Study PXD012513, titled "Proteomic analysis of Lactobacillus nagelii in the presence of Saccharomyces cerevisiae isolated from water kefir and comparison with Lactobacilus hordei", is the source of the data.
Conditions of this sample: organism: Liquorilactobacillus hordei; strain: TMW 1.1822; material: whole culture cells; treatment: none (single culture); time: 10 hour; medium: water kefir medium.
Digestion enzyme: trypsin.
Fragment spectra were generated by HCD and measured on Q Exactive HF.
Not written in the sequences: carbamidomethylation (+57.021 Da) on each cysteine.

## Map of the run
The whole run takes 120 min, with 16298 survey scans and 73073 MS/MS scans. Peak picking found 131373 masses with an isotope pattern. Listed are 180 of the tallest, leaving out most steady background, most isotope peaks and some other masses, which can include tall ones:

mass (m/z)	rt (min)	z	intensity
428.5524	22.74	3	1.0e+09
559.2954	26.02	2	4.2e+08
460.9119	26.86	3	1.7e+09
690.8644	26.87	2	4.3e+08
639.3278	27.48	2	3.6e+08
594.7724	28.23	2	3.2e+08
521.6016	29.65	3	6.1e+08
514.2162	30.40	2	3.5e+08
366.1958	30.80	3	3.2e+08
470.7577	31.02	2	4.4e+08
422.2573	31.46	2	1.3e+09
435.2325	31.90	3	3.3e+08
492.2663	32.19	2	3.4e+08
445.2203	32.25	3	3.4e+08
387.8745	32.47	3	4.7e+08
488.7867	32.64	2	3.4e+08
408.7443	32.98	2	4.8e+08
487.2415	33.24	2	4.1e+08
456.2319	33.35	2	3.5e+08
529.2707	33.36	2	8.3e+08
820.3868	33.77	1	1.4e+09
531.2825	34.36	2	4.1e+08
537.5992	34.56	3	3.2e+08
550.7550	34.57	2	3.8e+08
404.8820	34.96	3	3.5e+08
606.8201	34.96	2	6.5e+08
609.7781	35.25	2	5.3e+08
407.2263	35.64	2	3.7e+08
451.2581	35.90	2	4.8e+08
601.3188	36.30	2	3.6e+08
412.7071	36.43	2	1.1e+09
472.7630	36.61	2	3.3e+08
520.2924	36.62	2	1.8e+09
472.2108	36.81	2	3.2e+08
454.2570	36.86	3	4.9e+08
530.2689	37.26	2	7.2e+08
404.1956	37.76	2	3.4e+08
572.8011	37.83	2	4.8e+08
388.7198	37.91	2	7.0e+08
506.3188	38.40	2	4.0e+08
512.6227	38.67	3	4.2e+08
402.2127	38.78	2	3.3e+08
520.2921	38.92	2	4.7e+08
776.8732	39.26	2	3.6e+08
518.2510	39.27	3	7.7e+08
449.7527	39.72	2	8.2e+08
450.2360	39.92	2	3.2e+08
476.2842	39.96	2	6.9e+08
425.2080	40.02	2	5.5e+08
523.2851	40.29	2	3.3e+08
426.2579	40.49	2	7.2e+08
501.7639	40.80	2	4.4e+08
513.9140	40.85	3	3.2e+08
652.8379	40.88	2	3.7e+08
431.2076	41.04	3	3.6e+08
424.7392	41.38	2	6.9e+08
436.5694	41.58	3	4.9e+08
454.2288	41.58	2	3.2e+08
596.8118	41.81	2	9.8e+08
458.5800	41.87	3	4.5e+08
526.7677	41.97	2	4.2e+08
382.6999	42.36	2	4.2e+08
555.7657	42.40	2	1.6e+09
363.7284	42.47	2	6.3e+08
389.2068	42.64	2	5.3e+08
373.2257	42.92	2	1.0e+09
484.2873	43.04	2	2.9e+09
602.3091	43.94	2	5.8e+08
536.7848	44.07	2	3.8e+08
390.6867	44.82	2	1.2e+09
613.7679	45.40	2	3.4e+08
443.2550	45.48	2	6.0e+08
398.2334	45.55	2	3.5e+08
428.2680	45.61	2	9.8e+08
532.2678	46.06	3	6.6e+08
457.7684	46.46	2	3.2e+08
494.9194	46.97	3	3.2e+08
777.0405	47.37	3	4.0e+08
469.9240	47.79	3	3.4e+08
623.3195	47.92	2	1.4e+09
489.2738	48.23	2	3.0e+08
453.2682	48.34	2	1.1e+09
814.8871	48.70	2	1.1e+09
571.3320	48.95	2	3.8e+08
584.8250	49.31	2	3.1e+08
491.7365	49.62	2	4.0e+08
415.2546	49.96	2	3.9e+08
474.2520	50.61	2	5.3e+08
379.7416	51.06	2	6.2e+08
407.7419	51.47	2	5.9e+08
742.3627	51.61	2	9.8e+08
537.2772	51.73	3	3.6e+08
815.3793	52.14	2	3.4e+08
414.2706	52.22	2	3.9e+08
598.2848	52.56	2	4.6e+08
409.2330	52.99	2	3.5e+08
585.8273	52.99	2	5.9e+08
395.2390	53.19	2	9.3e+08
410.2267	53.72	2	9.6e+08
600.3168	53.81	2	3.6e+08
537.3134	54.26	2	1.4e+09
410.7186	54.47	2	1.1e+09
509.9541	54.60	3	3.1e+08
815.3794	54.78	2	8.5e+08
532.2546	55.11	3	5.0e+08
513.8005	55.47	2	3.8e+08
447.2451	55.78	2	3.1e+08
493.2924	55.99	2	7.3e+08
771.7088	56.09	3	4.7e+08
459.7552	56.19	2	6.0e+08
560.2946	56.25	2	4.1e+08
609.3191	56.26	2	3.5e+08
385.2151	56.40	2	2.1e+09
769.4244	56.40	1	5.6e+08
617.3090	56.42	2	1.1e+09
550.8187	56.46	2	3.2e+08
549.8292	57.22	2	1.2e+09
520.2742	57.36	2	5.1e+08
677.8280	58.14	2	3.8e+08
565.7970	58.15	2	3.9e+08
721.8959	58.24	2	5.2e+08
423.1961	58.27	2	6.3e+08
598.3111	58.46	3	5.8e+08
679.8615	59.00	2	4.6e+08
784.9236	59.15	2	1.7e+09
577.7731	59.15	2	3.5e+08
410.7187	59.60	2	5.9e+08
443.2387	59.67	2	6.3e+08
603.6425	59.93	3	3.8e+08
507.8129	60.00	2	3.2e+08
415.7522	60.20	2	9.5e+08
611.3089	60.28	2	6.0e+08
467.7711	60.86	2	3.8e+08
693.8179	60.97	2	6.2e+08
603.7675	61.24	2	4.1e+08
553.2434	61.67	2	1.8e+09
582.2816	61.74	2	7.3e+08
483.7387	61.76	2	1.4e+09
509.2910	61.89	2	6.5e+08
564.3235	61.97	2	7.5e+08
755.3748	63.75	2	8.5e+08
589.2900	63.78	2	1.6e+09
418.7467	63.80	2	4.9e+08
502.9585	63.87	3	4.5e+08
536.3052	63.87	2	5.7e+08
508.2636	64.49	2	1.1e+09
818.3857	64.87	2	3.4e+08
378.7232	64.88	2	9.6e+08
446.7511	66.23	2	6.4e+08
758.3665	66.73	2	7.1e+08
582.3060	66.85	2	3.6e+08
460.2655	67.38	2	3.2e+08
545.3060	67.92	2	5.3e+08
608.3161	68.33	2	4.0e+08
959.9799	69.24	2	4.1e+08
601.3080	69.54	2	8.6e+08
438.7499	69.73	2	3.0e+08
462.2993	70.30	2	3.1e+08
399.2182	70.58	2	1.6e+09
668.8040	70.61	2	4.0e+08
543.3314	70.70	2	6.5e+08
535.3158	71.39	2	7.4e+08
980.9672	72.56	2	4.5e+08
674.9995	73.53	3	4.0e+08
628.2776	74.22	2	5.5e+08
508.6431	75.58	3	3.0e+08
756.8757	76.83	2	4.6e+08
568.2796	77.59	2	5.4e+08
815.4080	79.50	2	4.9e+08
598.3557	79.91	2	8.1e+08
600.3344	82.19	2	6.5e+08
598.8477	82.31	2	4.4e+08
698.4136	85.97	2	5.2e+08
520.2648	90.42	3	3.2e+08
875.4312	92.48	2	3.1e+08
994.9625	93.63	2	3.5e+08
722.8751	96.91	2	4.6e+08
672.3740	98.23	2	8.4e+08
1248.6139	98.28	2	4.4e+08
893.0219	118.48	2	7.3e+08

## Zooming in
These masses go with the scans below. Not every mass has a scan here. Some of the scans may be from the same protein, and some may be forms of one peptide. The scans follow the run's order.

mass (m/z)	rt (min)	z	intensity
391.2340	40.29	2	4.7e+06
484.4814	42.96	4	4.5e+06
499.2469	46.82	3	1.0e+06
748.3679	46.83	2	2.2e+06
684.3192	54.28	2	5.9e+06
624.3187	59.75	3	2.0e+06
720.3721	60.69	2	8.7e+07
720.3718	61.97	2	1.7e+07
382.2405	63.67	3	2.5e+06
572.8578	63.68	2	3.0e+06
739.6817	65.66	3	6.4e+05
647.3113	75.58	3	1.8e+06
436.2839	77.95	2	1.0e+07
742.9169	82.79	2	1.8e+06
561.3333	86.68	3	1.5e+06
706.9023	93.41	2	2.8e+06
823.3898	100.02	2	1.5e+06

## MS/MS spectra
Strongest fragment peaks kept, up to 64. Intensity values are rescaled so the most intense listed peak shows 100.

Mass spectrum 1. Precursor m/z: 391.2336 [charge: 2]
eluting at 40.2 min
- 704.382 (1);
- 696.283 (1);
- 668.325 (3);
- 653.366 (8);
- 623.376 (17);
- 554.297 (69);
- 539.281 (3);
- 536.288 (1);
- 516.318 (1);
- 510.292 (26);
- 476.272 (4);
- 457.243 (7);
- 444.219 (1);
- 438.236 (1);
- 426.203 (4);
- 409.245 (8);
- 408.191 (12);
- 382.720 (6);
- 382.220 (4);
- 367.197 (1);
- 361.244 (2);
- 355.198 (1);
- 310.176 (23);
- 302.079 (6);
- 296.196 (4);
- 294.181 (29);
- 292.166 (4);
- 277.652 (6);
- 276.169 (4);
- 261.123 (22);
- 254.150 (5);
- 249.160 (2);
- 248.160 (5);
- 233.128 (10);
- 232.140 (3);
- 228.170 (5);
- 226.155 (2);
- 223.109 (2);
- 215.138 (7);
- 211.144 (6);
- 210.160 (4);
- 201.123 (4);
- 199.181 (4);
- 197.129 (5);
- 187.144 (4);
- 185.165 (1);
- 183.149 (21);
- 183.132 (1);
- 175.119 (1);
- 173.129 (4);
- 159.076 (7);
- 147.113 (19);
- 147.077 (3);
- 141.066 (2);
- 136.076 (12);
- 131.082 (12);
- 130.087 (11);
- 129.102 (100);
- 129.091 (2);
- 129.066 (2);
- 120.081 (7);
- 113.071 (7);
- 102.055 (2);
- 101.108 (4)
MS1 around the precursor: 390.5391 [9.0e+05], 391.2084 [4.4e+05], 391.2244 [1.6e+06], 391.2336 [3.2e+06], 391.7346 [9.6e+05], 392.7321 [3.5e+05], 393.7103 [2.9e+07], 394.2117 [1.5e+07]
Putative IDs:
1) KSKAGYK	0.85
Matched peaks:
- 704.382 (1) (none);
- 696.283 (1) (none);
- 668.325 (3) (none);
- 653.366 (8) (y6);
- 623.376 (17) (none);
- 554.297 (69) (none);
- 539.281 (3) (none);
- 536.288 (1) (none);
- 516.318 (1) (none);
- 510.292 (26) (none);
- 476.272 (4) (none);
- 457.243 (7) (none);
- 444.219 (1) (none);
- 438.236 (1) (y4);
- 426.203 (4) (none);
- 409.245 (8) (none);
- 408.191 (12) (none);
- 382.720 (6) (parent-NH3++);
- 382.220 (4) (none);
- 367.197 (1) (y3);
- 361.244 (2) (none);
- 355.198 (1) (none);
- 310.176 (23) (y2);
- 302.079 (6) (none);
- 296.196 (4) (none);
- 294.181 (29) (none);
- 292.166 (4) (y2-H2O);
- 277.652 (6) (none);
- 276.169 (4) (none);
- 261.123 (22) (none);
- 254.150 (5) (none);
- 249.160 (2) (none);
- 248.160 (5) (none);
- 233.128 (10) (none);
- 232.140 (3) (none);
- 228.170 (5) (none);
- 226.155 (2) (none);
- 223.109 (2) (none);
- 215.138 (7) (none);
- 211.144 (6) (none);
- 210.160 (4) (none);
- 201.123 (4) (none);
- 199.181 (4) (none);
- 197.129 (5) (none);
- 187.144 (4) (none);
- 185.165 (1) (none);
- 183.149 (21) (none);
- 183.132 (1) (none);
- 175.119 (1) (none);
- 173.129 (4) (none);
- 159.076 (7) (none);
- 147.113 (19) (y1);
- 147.077 (3) (none);
- 141.066 (2) (none);
- 136.076 (12) (imm(Y));
- 131.082 (12) (none);
- 130.087 (11) (y1-NH3);
- 129.102 (100) (y1-H2O);
- 129.091 (2) (none);
- 129.066 (2) (none);
- 120.081 (7) (none);
- 113.071 (7) (none);
- 102.055 (2) (none);
- 101.108 (4) (a1)

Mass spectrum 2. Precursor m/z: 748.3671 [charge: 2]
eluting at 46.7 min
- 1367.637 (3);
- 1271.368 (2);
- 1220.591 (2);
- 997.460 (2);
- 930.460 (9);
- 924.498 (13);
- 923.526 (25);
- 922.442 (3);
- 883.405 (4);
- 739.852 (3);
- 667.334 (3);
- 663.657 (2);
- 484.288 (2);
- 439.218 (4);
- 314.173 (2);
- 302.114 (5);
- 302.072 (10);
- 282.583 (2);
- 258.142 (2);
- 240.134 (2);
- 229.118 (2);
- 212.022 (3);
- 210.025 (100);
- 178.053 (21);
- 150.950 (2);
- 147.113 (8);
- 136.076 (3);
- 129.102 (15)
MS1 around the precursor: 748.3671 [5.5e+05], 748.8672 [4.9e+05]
Putative IDs:
1) KNQEITDIDYEK	0.90
Matched peaks:
- 1367.637 (3) (y11);
- 1271.368 (2) (none);
- 1220.591 (2) (b10);
- 997.460 (2) (none);
- 930.460 (9) (none);
- 924.498 (13) (none);
- 923.526 (25) (none);
- 922.442 (3) (none);
- 883.405 (4) (y7);
- 739.852 (3) (parent-NH3++);
- 667.334 (3) (y5);
- 663.657 (2) (none);
- 484.288 (2) (none);
- 439.218 (4) (y3);
- 314.173 (2) (none);
- 302.114 (5) (none);
- 302.072 (10) (none);
- 282.583 (2) (none);
- 258.142 (2) (y2-H2O);
- 240.134 (2) (none);
- 229.118 (2) (none);
- 212.022 (3) (none);
- 210.025 (100) (none);
- 178.053 (21) (none);
- 150.950 (2) (none);
- 147.113 (8) (y1);
- 136.076 (3) (imm(Y));
- 129.102 (15) (y1-H2O)

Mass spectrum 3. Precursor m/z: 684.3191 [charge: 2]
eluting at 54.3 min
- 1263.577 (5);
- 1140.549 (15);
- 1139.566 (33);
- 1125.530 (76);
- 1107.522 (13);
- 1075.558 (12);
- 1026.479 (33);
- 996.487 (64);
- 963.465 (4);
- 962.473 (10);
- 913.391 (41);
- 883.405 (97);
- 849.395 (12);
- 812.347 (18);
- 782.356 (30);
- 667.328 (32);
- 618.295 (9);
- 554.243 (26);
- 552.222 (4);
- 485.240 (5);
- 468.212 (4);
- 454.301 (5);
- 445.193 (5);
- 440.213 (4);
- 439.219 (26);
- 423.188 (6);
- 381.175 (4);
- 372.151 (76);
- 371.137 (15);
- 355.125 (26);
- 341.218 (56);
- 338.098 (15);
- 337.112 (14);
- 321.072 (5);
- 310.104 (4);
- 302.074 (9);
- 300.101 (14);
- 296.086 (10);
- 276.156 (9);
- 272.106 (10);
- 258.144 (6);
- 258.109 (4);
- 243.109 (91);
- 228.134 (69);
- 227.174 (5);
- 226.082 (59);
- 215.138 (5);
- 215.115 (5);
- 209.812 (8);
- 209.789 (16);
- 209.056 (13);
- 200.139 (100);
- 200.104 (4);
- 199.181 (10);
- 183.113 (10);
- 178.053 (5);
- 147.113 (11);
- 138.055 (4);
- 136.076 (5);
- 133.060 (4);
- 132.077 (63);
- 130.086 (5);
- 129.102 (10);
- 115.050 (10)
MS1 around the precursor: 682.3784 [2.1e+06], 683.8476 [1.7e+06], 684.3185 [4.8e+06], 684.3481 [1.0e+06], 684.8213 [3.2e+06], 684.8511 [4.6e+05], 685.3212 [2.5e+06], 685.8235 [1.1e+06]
Compared with scan 2, this peptide measures about 128.10 Da lighter. Recurring here: scan 2's y1, y3, y5 and y7.
Putative IDs:
1) NQEITDIDYEK	0.99
Matched peaks:
- 1263.577 (5) (none);
- 1140.549 (15) (none);
- 1139.566 (33) (none);
- 1125.530 (76) (y9);
- 1107.522 (13) (y9-H2O);
- 1075.558 (12) (none);
- 1026.479 (33) (none);
- 996.487 (64) (y8);
- 963.465 (4) (none);
- 962.473 (10) (none);
- 913.391 (41) (none);
- 883.405 (97) (y7);
- 849.395 (12) (none);
- 812.347 (18) (none);
- 782.356 (30) (y6);
- 667.328 (32) (y5);
- 618.295 (9) (y10-H2O++);
- 554.243 (26) (y4);
- 552.222 (4) (none);
- 485.240 (5) (b4);
- 468.212 (4) (b4-NH3);
- 454.301 (5) (none);
- 445.193 (5) (TDID internal);
- 440.213 (4) (none);
- 439.219 (26) (y3);
- 423.188 (6) (none);
- 381.175 (4) (none);
- 372.151 (76) (b3);
- 371.137 (15) (none);
- 355.125 (26) (b3-NH3);
- 341.218 (56) (none);
- 338.098 (15) (none);
- 337.112 (14) (none);
- 321.072 (5) (none);
- 310.104 (4) (none);
- 302.074 (9) (none);
- 300.101 (14) (none);
- 296.086 (10) (none);
- 276.156 (9) (y2);
- 272.106 (10) (none);
- 258.144 (6) (y2-H2O);
- 258.109 (4) (QE internal);
- 243.109 (91) (b2);
- 228.134 (69) (none);
- 227.174 (5) (none);
- 226.082 (59) (b2-NH3);
- 215.138 (5) (IT internal);
- 215.115 (5) (a2);
- 209.812 (8) (none);
- 209.789 (16) (none);
- 209.056 (13) (none);
- 200.139 (100) (none);
- 200.104 (4) (none);
- 199.181 (10) (none);
- 183.113 (10) (none);
- 178.053 (5) (none);
- 147.113 (11) (y1);
- 138.055 (4) (none);
- 136.076 (5) (imm(Y));
- 133.060 (4) (none);
- 132.077 (63) (none);
- 130.086 (5) (y1-NH3);
- 129.102 (10) (y1-H2O);
- 115.050 (10) (none)

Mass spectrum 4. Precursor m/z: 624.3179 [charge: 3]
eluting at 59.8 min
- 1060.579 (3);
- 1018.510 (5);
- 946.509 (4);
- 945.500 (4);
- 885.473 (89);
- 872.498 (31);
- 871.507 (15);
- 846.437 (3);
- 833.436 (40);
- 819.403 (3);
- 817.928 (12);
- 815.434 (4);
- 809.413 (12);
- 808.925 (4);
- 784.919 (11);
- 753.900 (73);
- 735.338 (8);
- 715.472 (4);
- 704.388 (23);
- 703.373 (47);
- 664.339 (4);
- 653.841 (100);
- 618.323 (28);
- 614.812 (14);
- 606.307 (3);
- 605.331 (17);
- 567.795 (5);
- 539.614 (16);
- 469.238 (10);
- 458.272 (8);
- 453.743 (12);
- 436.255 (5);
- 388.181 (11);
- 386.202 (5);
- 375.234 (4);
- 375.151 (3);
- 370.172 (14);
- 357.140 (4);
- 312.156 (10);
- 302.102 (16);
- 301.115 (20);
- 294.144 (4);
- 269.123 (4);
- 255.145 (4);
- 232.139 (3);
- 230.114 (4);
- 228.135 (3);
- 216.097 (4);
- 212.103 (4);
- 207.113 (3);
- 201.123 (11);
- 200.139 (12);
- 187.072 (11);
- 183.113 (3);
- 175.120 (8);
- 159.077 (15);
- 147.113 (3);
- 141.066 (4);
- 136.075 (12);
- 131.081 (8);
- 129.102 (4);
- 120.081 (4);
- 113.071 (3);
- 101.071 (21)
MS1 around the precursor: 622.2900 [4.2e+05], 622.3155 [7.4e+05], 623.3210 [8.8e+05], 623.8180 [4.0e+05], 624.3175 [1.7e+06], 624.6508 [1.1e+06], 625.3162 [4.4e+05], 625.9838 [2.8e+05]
Putative IDs: unidentified

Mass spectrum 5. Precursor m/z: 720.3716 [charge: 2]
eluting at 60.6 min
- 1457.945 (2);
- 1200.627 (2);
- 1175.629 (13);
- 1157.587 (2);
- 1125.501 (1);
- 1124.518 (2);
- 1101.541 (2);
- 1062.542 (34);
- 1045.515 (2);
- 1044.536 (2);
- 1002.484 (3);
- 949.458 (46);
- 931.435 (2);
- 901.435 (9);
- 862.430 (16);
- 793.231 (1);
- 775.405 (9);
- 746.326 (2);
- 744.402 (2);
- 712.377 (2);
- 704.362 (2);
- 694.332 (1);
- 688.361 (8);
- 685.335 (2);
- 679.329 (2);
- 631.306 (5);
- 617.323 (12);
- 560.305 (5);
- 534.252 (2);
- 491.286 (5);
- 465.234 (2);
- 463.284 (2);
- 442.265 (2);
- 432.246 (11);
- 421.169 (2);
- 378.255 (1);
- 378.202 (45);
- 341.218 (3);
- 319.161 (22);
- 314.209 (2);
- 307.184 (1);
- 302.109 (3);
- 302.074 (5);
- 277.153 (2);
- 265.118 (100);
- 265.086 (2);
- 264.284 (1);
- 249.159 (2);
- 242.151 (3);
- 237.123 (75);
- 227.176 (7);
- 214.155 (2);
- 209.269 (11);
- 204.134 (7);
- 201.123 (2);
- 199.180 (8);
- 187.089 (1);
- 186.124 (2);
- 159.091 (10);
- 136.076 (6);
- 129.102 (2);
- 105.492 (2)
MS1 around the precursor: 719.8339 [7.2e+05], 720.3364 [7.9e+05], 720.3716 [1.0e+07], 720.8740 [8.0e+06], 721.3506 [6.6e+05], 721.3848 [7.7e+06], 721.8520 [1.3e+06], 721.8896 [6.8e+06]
Putative IDs:
1) TYISLESLDDKR	0.90
Matched peaks:
- 1457.945 (2) (none);
- 1200.627 (2) (none);
- 1175.629 (13) (y10);
- 1157.587 (2) (none);
- 1125.501 (1) (none);
- 1124.518 (2) (none);
- 1101.541 (2) (none);
- 1062.542 (34) (y9);
- 1045.515 (2) (y9-NH3);
- 1044.536 (2) (y9-H2O);
- 1002.484 (3) (none);
- 949.458 (46) (none);
- 931.435 (2) (none);
- 901.435 (9) (none);
- 862.430 (16) (y7);
- 793.231 (1) (none);
- 775.405 (9) (none);
- 746.326 (2) (none);
- 744.402 (2) (none);
- 712.377 (2) (none);
- 704.362 (2) (none);
- 694.332 (1) (none);
- 688.361 (8) (none);
- 685.335 (2) (none);
- 679.329 (2) (none);
- 631.306 (5) (none);
- 617.323 (12) (none);
- 560.305 (5) (b5-H2O);
- 534.252 (2) (none);
- 491.286 (5) (none);
- 465.234 (2) (b4);
- 463.284 (2) (none);
- 442.265 (2) (none);
- 432.246 (11) (none);
- 421.169 (2) (none);
- 378.255 (1) (none);
- 378.202 (45) (b3);
- 341.218 (3) (none);
- 319.161 (22) (none);
- 314.209 (2) (ISL internal);
- 307.184 (1) (none);
- 302.109 (3) (none);
- 302.074 (5) (none);
- 277.153 (2) (YI internal);
- 265.118 (100) (b2);
- 265.086 (2) (none);
- 264.284 (1) (none);
- 249.159 (2) (YI-CO internal);
- 242.151 (3) (none);
- 237.123 (75) (a2);
- 227.176 (7) (none);
- 214.155 (2) (none);
- 209.269 (11) (none);
- 204.134 (7) (none);
- 201.123 (2) (IS internal);
- 199.180 (8) (none);
- 187.089 (1) (none);
- 186.124 (2) (none);
- 159.091 (10) (none);
- 136.076 (6) (imm(Y));
- 129.102 (2) (none);
- 105.492 (2) (none)

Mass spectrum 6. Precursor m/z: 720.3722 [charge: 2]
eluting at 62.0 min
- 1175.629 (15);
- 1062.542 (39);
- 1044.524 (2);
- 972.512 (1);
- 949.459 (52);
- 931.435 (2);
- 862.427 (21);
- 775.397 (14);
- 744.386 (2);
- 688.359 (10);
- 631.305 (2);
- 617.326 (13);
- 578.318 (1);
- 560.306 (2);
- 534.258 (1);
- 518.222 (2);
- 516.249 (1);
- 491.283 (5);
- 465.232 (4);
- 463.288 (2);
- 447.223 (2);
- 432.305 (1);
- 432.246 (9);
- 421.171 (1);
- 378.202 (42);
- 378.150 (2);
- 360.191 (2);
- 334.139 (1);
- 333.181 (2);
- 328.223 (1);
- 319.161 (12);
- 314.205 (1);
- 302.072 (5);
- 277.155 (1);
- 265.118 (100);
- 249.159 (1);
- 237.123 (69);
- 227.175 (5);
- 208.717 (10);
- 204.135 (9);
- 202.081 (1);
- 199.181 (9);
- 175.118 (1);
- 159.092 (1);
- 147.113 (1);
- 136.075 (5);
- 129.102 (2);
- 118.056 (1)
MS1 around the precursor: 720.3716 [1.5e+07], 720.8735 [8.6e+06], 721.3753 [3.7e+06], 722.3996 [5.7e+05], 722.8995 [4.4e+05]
The same precursor as scan 5. Recurring here: that scan's b2, b3, b4, y7, y9 and y10.
Putative IDs:
1) TYISLESLDDKR	0.85
Matched peaks:
- 1175.629 (15) (y10);
- 1062.542 (39) (y9);
- 1044.524 (2) (y9-H2O);
- 972.512 (1) (none);
- 949.459 (52) (none);
- 931.435 (2) (none);
- 862.427 (21) (y7);
- 775.397 (14) (none);
- 744.386 (2) (none);
- 688.359 (10) (none);
- 631.305 (2) (none);
- 617.326 (13) (none);
- 578.318 (1) (b5);
- 560.306 (2) (b5-H2O);
- 534.258 (1) (none);
- 518.222 (2) (none);
- 516.249 (1) (none);
- 491.283 (5) (none);
- 465.232 (4) (b4);
- 463.288 (2) (none);
- 447.223 (2) (b4-H2O);
- 432.305 (1) (none);
- 432.246 (9) (none);
- 421.171 (1) (none);
- 378.202 (42) (b3);
- 378.150 (2) (none);
- 360.191 (2) (b3-H2O);
- 334.139 (1) (none);
- 333.181 (2) (none);
- 328.223 (1) (none);
- 319.161 (12) (none);
- 314.205 (1) (ISL internal);
- 302.072 (5) (none);
- 277.155 (1) (YI internal);
- 265.118 (100) (b2);
- 249.159 (1) (YI-CO internal);
- 237.123 (69) (a2);
- 227.175 (5) (none);
- 208.717 (10) (none);
- 204.135 (9) (none);
- 202.081 (1) (none);
- 199.181 (9) (none);
- 175.118 (1) (y1);
- 159.092 (1) (none);
- 147.113 (1) (none);
- 136.075 (5) (imm(Y));
- 129.102 (2) (none);
- 118.056 (1) (none)

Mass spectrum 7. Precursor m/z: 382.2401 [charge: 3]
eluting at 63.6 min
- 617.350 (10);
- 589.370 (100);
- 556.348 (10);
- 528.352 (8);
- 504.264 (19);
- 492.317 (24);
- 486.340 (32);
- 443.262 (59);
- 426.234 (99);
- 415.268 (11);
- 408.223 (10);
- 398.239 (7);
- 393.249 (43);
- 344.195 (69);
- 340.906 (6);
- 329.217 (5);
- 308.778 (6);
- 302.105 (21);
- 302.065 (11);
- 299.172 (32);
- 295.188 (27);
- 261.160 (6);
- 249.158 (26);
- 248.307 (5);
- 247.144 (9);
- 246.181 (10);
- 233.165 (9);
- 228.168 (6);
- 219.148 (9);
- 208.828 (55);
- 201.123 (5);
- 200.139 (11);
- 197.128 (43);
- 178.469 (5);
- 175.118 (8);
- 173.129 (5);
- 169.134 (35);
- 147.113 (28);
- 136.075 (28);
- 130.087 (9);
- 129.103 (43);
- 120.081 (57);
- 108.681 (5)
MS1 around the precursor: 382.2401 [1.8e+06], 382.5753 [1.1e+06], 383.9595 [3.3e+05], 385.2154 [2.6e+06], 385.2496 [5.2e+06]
Putative IDs:
1) KVTNIPVFVK	0.99
Matched peaks:
- 617.350 (10) (none);
- 589.370 (100) (y5);
- 556.348 (10) (b5);
- 528.352 (8) (a5);
- 504.264 (19) (none);
- 492.317 (24) (y4);
- 486.340 (32) (none);
- 443.262 (59) (b4);
- 426.234 (99) (b4-NH3);
- 415.268 (11) (a4);
- 408.223 (10) (none);
- 398.239 (7) (none);
- 393.249 (43) (y3);
- 344.195 (69) (PVF internal);
- 340.906 (6) (none);
- 329.217 (5) (b3);
- 308.778 (6) (none);
- 302.105 (21) (none);
- 302.065 (11) (none);
- 299.172 (32) (none);
- 295.188 (27) (y5++);
- 261.160 (6) (none);
- 249.158 (26) (none);
- 248.307 (5) (none);
- 247.144 (9) (VF internal);
- 246.181 (10) (y2);
- 233.165 (9) (none);
- 228.168 (6) (b2);
- 219.148 (9) (VF-CO internal);
- 208.828 (55) (none);
- 201.123 (5) (VT internal);
- 200.139 (11) (none);
- 197.128 (43) (y3++);
- 178.469 (5) (none);
- 175.118 (8) (none);
- 173.129 (5) (VT-CO internal);
- 169.134 (35) (none);
- 147.113 (28) (y1);
- 136.075 (28) (none);
- 130.087 (9) (y1-NH3);
- 129.103 (43) (y1-H2O);
- 120.081 (57) (imm(F));
- 108.681 (5) (none)

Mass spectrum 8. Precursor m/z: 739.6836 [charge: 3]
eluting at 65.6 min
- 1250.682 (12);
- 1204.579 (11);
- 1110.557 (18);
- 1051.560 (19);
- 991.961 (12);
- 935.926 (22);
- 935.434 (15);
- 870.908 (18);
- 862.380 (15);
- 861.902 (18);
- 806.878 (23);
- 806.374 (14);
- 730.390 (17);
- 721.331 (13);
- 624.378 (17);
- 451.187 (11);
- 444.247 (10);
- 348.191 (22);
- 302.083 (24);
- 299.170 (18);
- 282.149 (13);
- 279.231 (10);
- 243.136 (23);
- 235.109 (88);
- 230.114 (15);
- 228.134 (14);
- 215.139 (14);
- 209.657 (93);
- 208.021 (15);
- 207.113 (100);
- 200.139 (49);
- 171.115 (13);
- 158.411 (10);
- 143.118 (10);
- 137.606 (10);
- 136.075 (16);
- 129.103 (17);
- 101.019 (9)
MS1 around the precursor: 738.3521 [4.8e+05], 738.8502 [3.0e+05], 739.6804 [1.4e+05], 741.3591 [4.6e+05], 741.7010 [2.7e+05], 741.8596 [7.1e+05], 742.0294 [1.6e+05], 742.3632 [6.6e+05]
Putative IDs:
1) SFIEEGIDDTPTQHEGINSK	0.90
Matched peaks:
- 1250.682 (12) (none);
- 1204.579 (11) (none);
- 1110.557 (18) (y10);
- 1051.560 (19) (none);
- 991.961 (12) (y18++);
- 935.926 (22) (none);
- 935.434 (15) (b17++);
- 870.908 (18) (y16++);
- 862.380 (15) (y16-NH3++);
- 861.902 (18) (y16-H2O++);
- 806.878 (23) (y15++ M+1);
- 806.374 (14) (y15++);
- 730.390 (17) (none);
- 721.331 (13) (y13++);
- 624.378 (17) (none);
- 451.187 (11) (none);
- 444.247 (10) (y4-NH3);
- 348.191 (22) (b3);
- 302.083 (24) (none);
- 299.170 (18) (none);
- 282.149 (13) (none);
- 279.231 (10) (none);
- 243.136 (23) (IE internal);
- 235.109 (88) (b2);
- 230.114 (15) (TQ internal);
- 228.134 (14) (IN internal);
- 215.139 (14) (IE-CO internal);
- 209.657 (93) (none);
- 208.021 (15) (none);
- 207.113 (100) (a2);
- 200.139 (49) (IN-CO internal);
- 171.115 (13) (GI internal);
- 158.411 (10) (none);
- 143.118 (10) (GI-CO internal);
- 137.606 (10) (none);
- 136.075 (16) (none);
- 129.103 (17) (y1-H2O);
- 101.019 (9) (none)

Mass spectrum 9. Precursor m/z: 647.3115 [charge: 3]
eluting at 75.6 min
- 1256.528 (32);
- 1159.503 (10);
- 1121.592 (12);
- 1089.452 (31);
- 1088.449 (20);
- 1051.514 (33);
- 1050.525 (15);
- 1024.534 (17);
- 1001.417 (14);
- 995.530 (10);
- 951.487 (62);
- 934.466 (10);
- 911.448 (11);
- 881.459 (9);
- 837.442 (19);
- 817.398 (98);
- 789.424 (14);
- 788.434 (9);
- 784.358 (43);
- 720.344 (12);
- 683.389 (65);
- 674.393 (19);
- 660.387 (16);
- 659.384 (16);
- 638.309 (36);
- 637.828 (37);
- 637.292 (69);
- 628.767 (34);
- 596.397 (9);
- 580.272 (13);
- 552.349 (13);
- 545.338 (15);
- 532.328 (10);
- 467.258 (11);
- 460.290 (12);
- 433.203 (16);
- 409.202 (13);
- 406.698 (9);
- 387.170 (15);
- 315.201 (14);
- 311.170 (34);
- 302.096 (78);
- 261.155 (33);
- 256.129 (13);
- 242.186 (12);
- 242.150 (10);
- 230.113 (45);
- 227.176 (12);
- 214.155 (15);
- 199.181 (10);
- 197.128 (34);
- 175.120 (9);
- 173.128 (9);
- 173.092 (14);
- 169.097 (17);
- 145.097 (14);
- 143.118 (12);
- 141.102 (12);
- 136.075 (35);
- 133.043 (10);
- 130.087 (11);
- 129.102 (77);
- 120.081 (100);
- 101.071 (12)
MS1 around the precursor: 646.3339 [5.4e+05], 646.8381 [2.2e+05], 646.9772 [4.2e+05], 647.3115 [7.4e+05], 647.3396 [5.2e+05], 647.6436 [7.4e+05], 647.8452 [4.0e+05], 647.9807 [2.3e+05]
Putative IDs:
1) LKNPVMPASGCFGFGDNK as its M+1 isotope	0.99
Matched peaks:
- 1256.528 (32) (y12);
- 1159.503 (10) (none);
- 1121.592 (12) (none);
- 1089.452 (31) (y10 M+1);
- 1088.449 (20) (y10);
- 1051.514 (33) (none);
- 1050.525 (15) (none);
- 1024.534 (17) (none);
- 1001.417 (14) (y9);
- 995.530 (10) (b10);
- 951.487 (62) (none);
- 934.466 (10) (none);
- 911.448 (11) (none);
- 881.459 (9) (none);
- 837.442 (19) (none);
- 817.398 (98) (none);
- 789.424 (14) (none);
- 788.434 (9) (none);
- 784.358 (43) (y7);
- 720.344 (12) (none);
- 683.389 (65) (b6);
- 674.393 (19) (none);
- 660.387 (16) (none);
- 659.384 (16) (none);
- 638.309 (36) (none);
- 637.828 (37) (none);
- 637.292 (69) (y6);
- 628.767 (34) (y12++);
- 596.397 (9) (none);
- 580.272 (13) (y5);
- 552.349 (13) (b5);
- 545.338 (15) (none);
- 532.328 (10) (none);
- 467.258 (11) (none);
- 460.290 (12) (none);
- 433.203 (16) (y4);
- 409.202 (13) (none);
- 406.698 (9) (none);
- 387.170 (15) (MPAS internal);
- 315.201 (14) (none);
- 311.170 (34) (NPV internal);
- 302.096 (78) (none);
- 261.155 (33) (y2);
- 256.129 (13) (PAS internal);
- 242.186 (12) (b2);
- 242.150 (10) (none);
- 230.113 (45) (none);
- 227.176 (12) (none);
- 214.155 (15) (none);
- 199.181 (10) (none);
- 197.128 (34) (none);
- 175.120 (9) (none);
- 173.128 (9) (none);
- 173.092 (14) (none);
- 169.097 (17) (none);
- 145.097 (14) (none);
- 143.118 (12) (none);
- 141.102 (12) (none);
- 136.075 (35) (none);
- 133.043 (10) (imm(C(cam)));
- 130.087 (11) (y1-NH3);
- 129.102 (77) (y1-H2O);
- 120.081 (100) (imm(F));
- 101.071 (12) (none)

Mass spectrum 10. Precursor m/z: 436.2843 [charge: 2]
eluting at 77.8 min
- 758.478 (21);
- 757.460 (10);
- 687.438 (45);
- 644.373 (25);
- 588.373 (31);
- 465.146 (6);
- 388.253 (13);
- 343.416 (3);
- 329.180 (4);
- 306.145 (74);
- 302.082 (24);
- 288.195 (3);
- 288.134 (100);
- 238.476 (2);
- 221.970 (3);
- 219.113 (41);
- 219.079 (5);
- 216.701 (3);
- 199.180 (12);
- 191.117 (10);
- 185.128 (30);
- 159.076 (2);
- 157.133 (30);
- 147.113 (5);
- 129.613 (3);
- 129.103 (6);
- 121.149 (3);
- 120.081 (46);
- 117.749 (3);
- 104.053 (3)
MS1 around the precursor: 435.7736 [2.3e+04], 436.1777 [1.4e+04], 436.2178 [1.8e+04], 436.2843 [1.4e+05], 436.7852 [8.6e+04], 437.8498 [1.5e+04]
Putative IDs:
1) LAVSLAGLK	0.95
Matched peaks:
- 758.478 (21) (y8);
- 757.460 (10) (none);
- 687.438 (45) (y7);
- 644.373 (25) (none);
- 588.373 (31) (y6);
- 465.146 (6) (none);
- 388.253 (13) (y4);
- 343.416 (3) (none);
- 329.180 (4) (SLAG internal);
- 306.145 (74) (none);
- 302.082 (24) (none);
- 288.195 (3) (none);
- 288.134 (100) (none);
- 238.476 (2) (none);
- 221.970 (3) (none);
- 219.113 (41) (none);
- 219.079 (5) (none);
- 216.701 (3) (none);
- 199.180 (12) (none);
- 191.117 (10) (none);
- 185.128 (30) (b2);
- 159.076 (2) (none);
- 157.133 (30) (a2);
- 147.113 (5) (y1);
- 129.613 (3) (none);
- 129.103 (6) (y1-H2O);
- 121.149 (3) (none);
- 120.081 (46) (none);
- 117.749 (3) (none);
- 104.053 (3) (none)

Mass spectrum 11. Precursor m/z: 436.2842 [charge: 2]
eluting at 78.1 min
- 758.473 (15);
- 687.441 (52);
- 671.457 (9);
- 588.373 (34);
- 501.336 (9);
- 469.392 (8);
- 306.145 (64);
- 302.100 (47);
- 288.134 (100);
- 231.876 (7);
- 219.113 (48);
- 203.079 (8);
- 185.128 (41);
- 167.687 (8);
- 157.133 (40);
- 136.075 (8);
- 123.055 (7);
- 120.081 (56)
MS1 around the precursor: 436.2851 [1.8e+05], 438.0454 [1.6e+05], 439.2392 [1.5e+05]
Same precursor as scan 10 and at about the same time. Recurring here: that scan's b2, y6, y7 and y8.
Putative IDs:
1) LAVSLAGLK	0.95
Matched peaks:
- 758.473 (15) (y8);
- 687.441 (52) (y7);
- 671.457 (9) (none);
- 588.373 (34) (y6);
- 501.336 (9) (y5);
- 469.392 (8) (none);
- 306.145 (64) (none);
- 302.100 (47) (none);
- 288.134 (100) (none);
- 231.876 (7) (none);
- 219.113 (48) (none);
- 203.079 (8) (none);
- 185.128 (41) (b2);
- 167.687 (8) (none);
- 157.133 (40) (a2);
- 136.075 (8) (none);
- 123.055 (7) (none);
- 120.081 (56) (none)

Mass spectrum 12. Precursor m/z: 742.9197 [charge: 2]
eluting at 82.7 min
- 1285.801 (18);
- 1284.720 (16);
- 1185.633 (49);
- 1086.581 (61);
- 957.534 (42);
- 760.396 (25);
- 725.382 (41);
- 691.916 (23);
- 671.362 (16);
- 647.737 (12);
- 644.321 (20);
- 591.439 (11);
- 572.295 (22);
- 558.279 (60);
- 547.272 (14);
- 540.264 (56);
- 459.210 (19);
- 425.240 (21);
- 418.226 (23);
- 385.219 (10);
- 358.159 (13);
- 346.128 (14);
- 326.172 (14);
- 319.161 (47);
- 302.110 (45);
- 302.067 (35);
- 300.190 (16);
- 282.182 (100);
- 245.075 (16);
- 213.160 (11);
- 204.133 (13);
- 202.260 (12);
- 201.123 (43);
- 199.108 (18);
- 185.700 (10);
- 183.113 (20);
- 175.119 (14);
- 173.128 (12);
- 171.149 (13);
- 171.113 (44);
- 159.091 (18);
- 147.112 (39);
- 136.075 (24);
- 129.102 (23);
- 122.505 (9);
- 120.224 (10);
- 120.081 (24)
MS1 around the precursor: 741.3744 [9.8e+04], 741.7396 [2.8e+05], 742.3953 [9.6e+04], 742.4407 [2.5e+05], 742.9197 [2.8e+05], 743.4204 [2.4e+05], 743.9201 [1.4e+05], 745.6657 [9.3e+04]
Putative IDs:
1) VTVVEDGALNAVGLK	0.90
Matched peaks:
- 1285.801 (18) (none);
- 1284.720 (16) (y13);
- 1185.633 (49) (y12);
- 1086.581 (61) (y11);
- 957.534 (42) (y10);
- 760.396 (25) (none);
- 725.382 (41) (none);
- 691.916 (23) (none);
- 671.362 (16) (none);
- 647.737 (12) (none);
- 644.321 (20) (none);
- 591.439 (11) (none);
- 572.295 (22) (none);
- 558.279 (60) (none);
- 547.272 (14) (none);
- 540.264 (56) (none);
- 459.210 (19) (none);
- 425.240 (21) (none);
- 418.226 (23) (none);
- 385.219 (10) (none);
- 358.159 (13) (none);
- 346.128 (14) (none);
- 326.172 (14) (none);
- 319.161 (47) (none);
- 302.110 (45) (none);
- 302.067 (35) (none);
- 300.190 (16) (b3);
- 282.182 (100) (b3-H2O);
- 245.075 (16) (none);
- 213.160 (11) (none);
- 204.133 (13) (none);
- 202.260 (12) (none);
- 201.123 (43) (b2);
- 199.108 (18) (none);
- 185.700 (10) (none);
- 183.113 (20) (b2-H2O);
- 175.119 (14) (none);
- 173.128 (12) (a2);
- 171.149 (13) (none);
- 171.113 (44) (none);
- 159.091 (18) (none);
- 147.112 (39) (y1);
- 136.075 (24) (none);
- 129.102 (23) (y1-H2O);
- 122.505 (9) (none);
- 120.224 (10) (none);
- 120.081 (24) (none)

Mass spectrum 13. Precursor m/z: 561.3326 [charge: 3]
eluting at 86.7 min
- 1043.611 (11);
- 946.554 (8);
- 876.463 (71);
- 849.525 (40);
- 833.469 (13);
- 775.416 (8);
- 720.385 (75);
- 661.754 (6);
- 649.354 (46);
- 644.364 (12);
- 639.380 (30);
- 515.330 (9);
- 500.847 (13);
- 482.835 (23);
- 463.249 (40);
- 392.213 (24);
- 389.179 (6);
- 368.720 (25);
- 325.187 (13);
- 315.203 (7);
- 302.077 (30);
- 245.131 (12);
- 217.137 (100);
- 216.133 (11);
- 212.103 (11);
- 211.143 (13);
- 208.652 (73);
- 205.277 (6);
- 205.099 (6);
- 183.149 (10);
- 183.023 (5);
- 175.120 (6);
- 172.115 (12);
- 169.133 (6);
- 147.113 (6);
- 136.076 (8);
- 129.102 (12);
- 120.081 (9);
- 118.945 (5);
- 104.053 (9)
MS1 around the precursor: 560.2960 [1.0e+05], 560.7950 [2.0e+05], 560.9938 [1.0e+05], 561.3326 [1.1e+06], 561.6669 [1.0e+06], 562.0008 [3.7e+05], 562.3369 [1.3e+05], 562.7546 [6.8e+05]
Putative IDs:
1) SKVPNLPLIASVAGSTK	0.99
Matched peaks:
- 1043.611 (11) (y11);
- 946.554 (8) (y10);
- 876.463 (71) (none);
- 849.525 (40) (b8);
- 833.469 (13) (y9);
- 775.416 (8) (none);
- 720.385 (75) (y8);
- 661.754 (6) (none);
- 649.354 (46) (y7);
- 644.364 (12) (none);
- 639.380 (30) (b6);
- 515.330 (9) (none);
- 500.847 (13) (none);
- 482.835 (23) (none);
- 463.249 (40) (y5);
- 392.213 (24) (y4);
- 389.179 (6) (none);
- 368.720 (25) (b7++);
- 325.187 (13) (PNL internal);
- 315.203 (7) (b3);
- 302.077 (30) (none);
- 245.131 (12) (none);
- 217.137 (100) (none);
- 216.133 (11) (b2);
- 212.103 (11) (PN internal);
- 211.143 (13) (LP internal);
- 208.652 (73) (none);
- 205.277 (6) (none);
- 205.099 (6) (none);
- 183.149 (10) (LP-CO internal);
- 183.023 (5) (none);
- 175.120 (6) (none);
- 172.115 (12) (none);
- 169.133 (6) (none);
- 147.113 (6) (y1);
- 136.076 (8) (none);
- 129.102 (12) (y1-H2O);
- 120.081 (9) (none);
- 118.945 (5) (none);
- 104.053 (9) (none)

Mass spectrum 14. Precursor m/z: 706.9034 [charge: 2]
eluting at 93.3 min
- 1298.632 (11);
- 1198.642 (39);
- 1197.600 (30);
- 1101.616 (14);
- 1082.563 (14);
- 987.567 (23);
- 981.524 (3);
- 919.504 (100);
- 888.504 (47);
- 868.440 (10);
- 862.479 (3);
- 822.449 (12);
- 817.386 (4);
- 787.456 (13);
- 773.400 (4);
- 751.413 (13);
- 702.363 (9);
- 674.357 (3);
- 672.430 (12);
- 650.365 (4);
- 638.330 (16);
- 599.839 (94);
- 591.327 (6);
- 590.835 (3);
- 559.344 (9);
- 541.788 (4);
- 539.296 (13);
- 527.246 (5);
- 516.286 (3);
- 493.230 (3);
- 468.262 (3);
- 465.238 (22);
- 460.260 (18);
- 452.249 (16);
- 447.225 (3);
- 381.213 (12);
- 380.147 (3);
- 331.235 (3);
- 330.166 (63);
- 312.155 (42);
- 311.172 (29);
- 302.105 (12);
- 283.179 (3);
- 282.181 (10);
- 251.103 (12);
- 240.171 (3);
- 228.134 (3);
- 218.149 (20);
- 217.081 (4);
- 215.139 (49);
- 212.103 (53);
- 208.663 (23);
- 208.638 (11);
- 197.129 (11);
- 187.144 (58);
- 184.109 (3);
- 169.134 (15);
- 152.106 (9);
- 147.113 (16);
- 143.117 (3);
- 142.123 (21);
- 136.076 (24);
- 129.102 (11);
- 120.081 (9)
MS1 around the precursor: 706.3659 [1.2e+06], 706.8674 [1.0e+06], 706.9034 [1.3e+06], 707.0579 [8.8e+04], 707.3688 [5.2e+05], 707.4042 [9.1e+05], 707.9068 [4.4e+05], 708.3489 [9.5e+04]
Putative IDs:
1) LTPNVTDIVEIAK	0.99
Matched peaks:
- 1298.632 (11) (none);
- 1198.642 (39) (none);
- 1197.600 (30) (none);
- 1101.616 (14) (y10);
- 1082.563 (14) (b10);
- 987.567 (23) (y9);
- 981.524 (3) (none);
- 919.504 (100) (none);
- 888.504 (47) (y8);
- 868.440 (10) (none);
- 862.479 (3) (none);
- 822.449 (12) (none);
- 817.386 (4) (none);
- 787.456 (13) (y7);
- 773.400 (4) (none);
- 751.413 (13) (none);
- 702.363 (9) (none);
- 674.357 (3) (none);
- 672.430 (12) (y6);
- 650.365 (4) (y12++);
- 638.330 (16) (none);
- 599.839 (94) (y11++);
- 591.327 (6) (y11-NH3++);
- 590.835 (3) (y11-H2O++);
- 559.344 (9) (y5);
- 541.788 (4) (none);
- 539.296 (13) (none);
- 527.246 (5) (PNVTD internal);
- 516.286 (3) (none);
- 493.230 (3) (none);
- 468.262 (3) (none);
- 465.238 (22) (none);
- 460.260 (18) (none);
- 452.249 (16) (none);
- 447.225 (3) (none);
- 381.213 (12) (none);
- 380.147 (3) (none);
- 331.235 (3) (y3);
- 330.166 (63) (none);
- 312.155 (42) (none);
- 311.172 (29) (PNV internal);
- 302.105 (12) (none);
- 283.179 (3) (none);
- 282.181 (10) (none);
- 251.103 (12) (none);
- 240.171 (3) (none);
- 228.134 (3) (none);
- 218.149 (20) (y2);
- 217.081 (4) (none);
- 215.139 (49) (b2);
- 212.103 (53) (none);
- 208.663 (23) (none);
- 208.638 (11) (none);
- 197.129 (11) (b2-H2O);
- 187.144 (58) (a2);
- 184.109 (3) (none);
- 169.134 (15) (none);
- 152.106 (9) (none);
- 147.113 (16) (y1);
- 143.117 (3) (none);
- 142.123 (21) (none);
- 136.076 (24) (none);
- 129.102 (11) (y1-H2O);
- 120.081 (9) (none)
Probable co-eluting peptide: LTDYPALWAYAK (2+), giving b3 330.166, y3 381.213, y4 452.249, b4 493.230, y5 638.330, y6 751.413, y7 822.449, y8 919.504, y10 1197.600

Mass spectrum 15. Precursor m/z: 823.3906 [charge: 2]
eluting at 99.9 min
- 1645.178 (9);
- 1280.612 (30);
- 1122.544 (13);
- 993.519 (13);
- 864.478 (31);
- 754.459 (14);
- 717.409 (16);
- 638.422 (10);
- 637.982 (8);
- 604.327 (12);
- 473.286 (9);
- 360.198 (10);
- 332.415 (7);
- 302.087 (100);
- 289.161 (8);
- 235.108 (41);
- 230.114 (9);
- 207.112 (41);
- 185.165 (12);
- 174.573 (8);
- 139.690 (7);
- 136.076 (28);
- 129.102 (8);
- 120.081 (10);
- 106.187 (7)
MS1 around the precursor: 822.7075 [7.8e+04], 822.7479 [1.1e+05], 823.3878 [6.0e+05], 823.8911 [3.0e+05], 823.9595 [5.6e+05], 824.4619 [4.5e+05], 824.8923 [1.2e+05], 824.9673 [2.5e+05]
Putative IDs:
1) AYMGTEEFLMLANR	0.99
Matched peaks:
- 1645.178 (9) (none);
- 1280.612 (30) (y11);
- 1122.544 (13) (y9);
- 993.519 (13) (y8);
- 864.478 (31) (y7);
- 754.459 (14) (none);
- 717.409 (16) (y6);
- 638.422 (10) (none);
- 637.982 (8) (none);
- 604.327 (12) (y5);
- 473.286 (9) (y4);
- 360.198 (10) (y3);
- 332.415 (7) (none);
- 302.087 (100) (none);
- 289.161 (8) (y2);
- 235.108 (41) (b2);
- 230.114 (9) (none);
- 207.112 (41) (a2);
- 185.165 (12) (none);
- 174.573 (8) (none);
- 139.690 (7) (none);
- 136.076 (28) (imm(Y));
- 129.102 (8) (none);
- 120.081 (10) (imm(F));
- 106.187 (7) (none)

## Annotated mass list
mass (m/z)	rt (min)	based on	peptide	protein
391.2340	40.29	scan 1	KSKAGYK	Nickase (A0A3S6QSC6)
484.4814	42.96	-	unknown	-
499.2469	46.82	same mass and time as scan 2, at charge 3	KNQEITDIDYEK	dUTP diphosphatase (A0A3Q8C8W5)
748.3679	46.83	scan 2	KNQEITDIDYEK	dUTP diphosphatase (A0A3Q8C8W5)
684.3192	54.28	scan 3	NQEITDIDYEK	dUTP diphosphatase (A0A3Q8C8W5)
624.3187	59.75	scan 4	unknown	-
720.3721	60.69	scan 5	TYISLESLDDKR	a variant or close relative of Nickase (A0A3S6QSC6)
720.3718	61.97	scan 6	TYISLESLDDKR	a variant or close relative of Nickase (A0A3S6QSC6)
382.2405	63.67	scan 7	KVTNIPVFVK	pyrD
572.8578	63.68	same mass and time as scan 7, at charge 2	KVTNIPVFVK	pyrD
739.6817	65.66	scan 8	SFIEEGIDDTPTQHEGINSK	Nickase (A0A3S6QSC6)
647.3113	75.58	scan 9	LKNPVMPASGCFGFGDNK as its M+1 isotope	pyrD
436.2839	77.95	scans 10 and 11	LAVSLAGLK	pyrD
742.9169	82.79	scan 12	VTVVEDGALNAVGLK	pyrD
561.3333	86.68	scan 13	SKVPNLPLIASVAGSTK	pyrD
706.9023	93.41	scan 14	LTPNVTDIVEIAK	pyrD
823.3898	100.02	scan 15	AYMGTEEFLMLANR	dUTP diphosphatase (A0A3Q8C8W5)

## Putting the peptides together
- Scans 1, 5, 6 and 8: 3 peptides of Nickase (BSQ49_12070, A0A3S6QSC6, Liquorilactobacillus hordei) or of its close relatives.
- Scans 2, 3 and 15: 3 peptides of dUTP diphosphatase (BSQ49_02755, A0A3Q8C8W5, Liquorilactobacillus hordei). These scans cover residues 56-67 and 83-96 of its 178 residues.
- Scans 7, 9, 10, 11, 12, 13 and 14: 6 peptides of Dihydroorotate dehydrogenase (pyrD, A0A3Q8CCR9, Liquorilactobacillus hordei). These scans cover residues 6-32, 63-77, 94-110 and 161-183 of its 310 residues.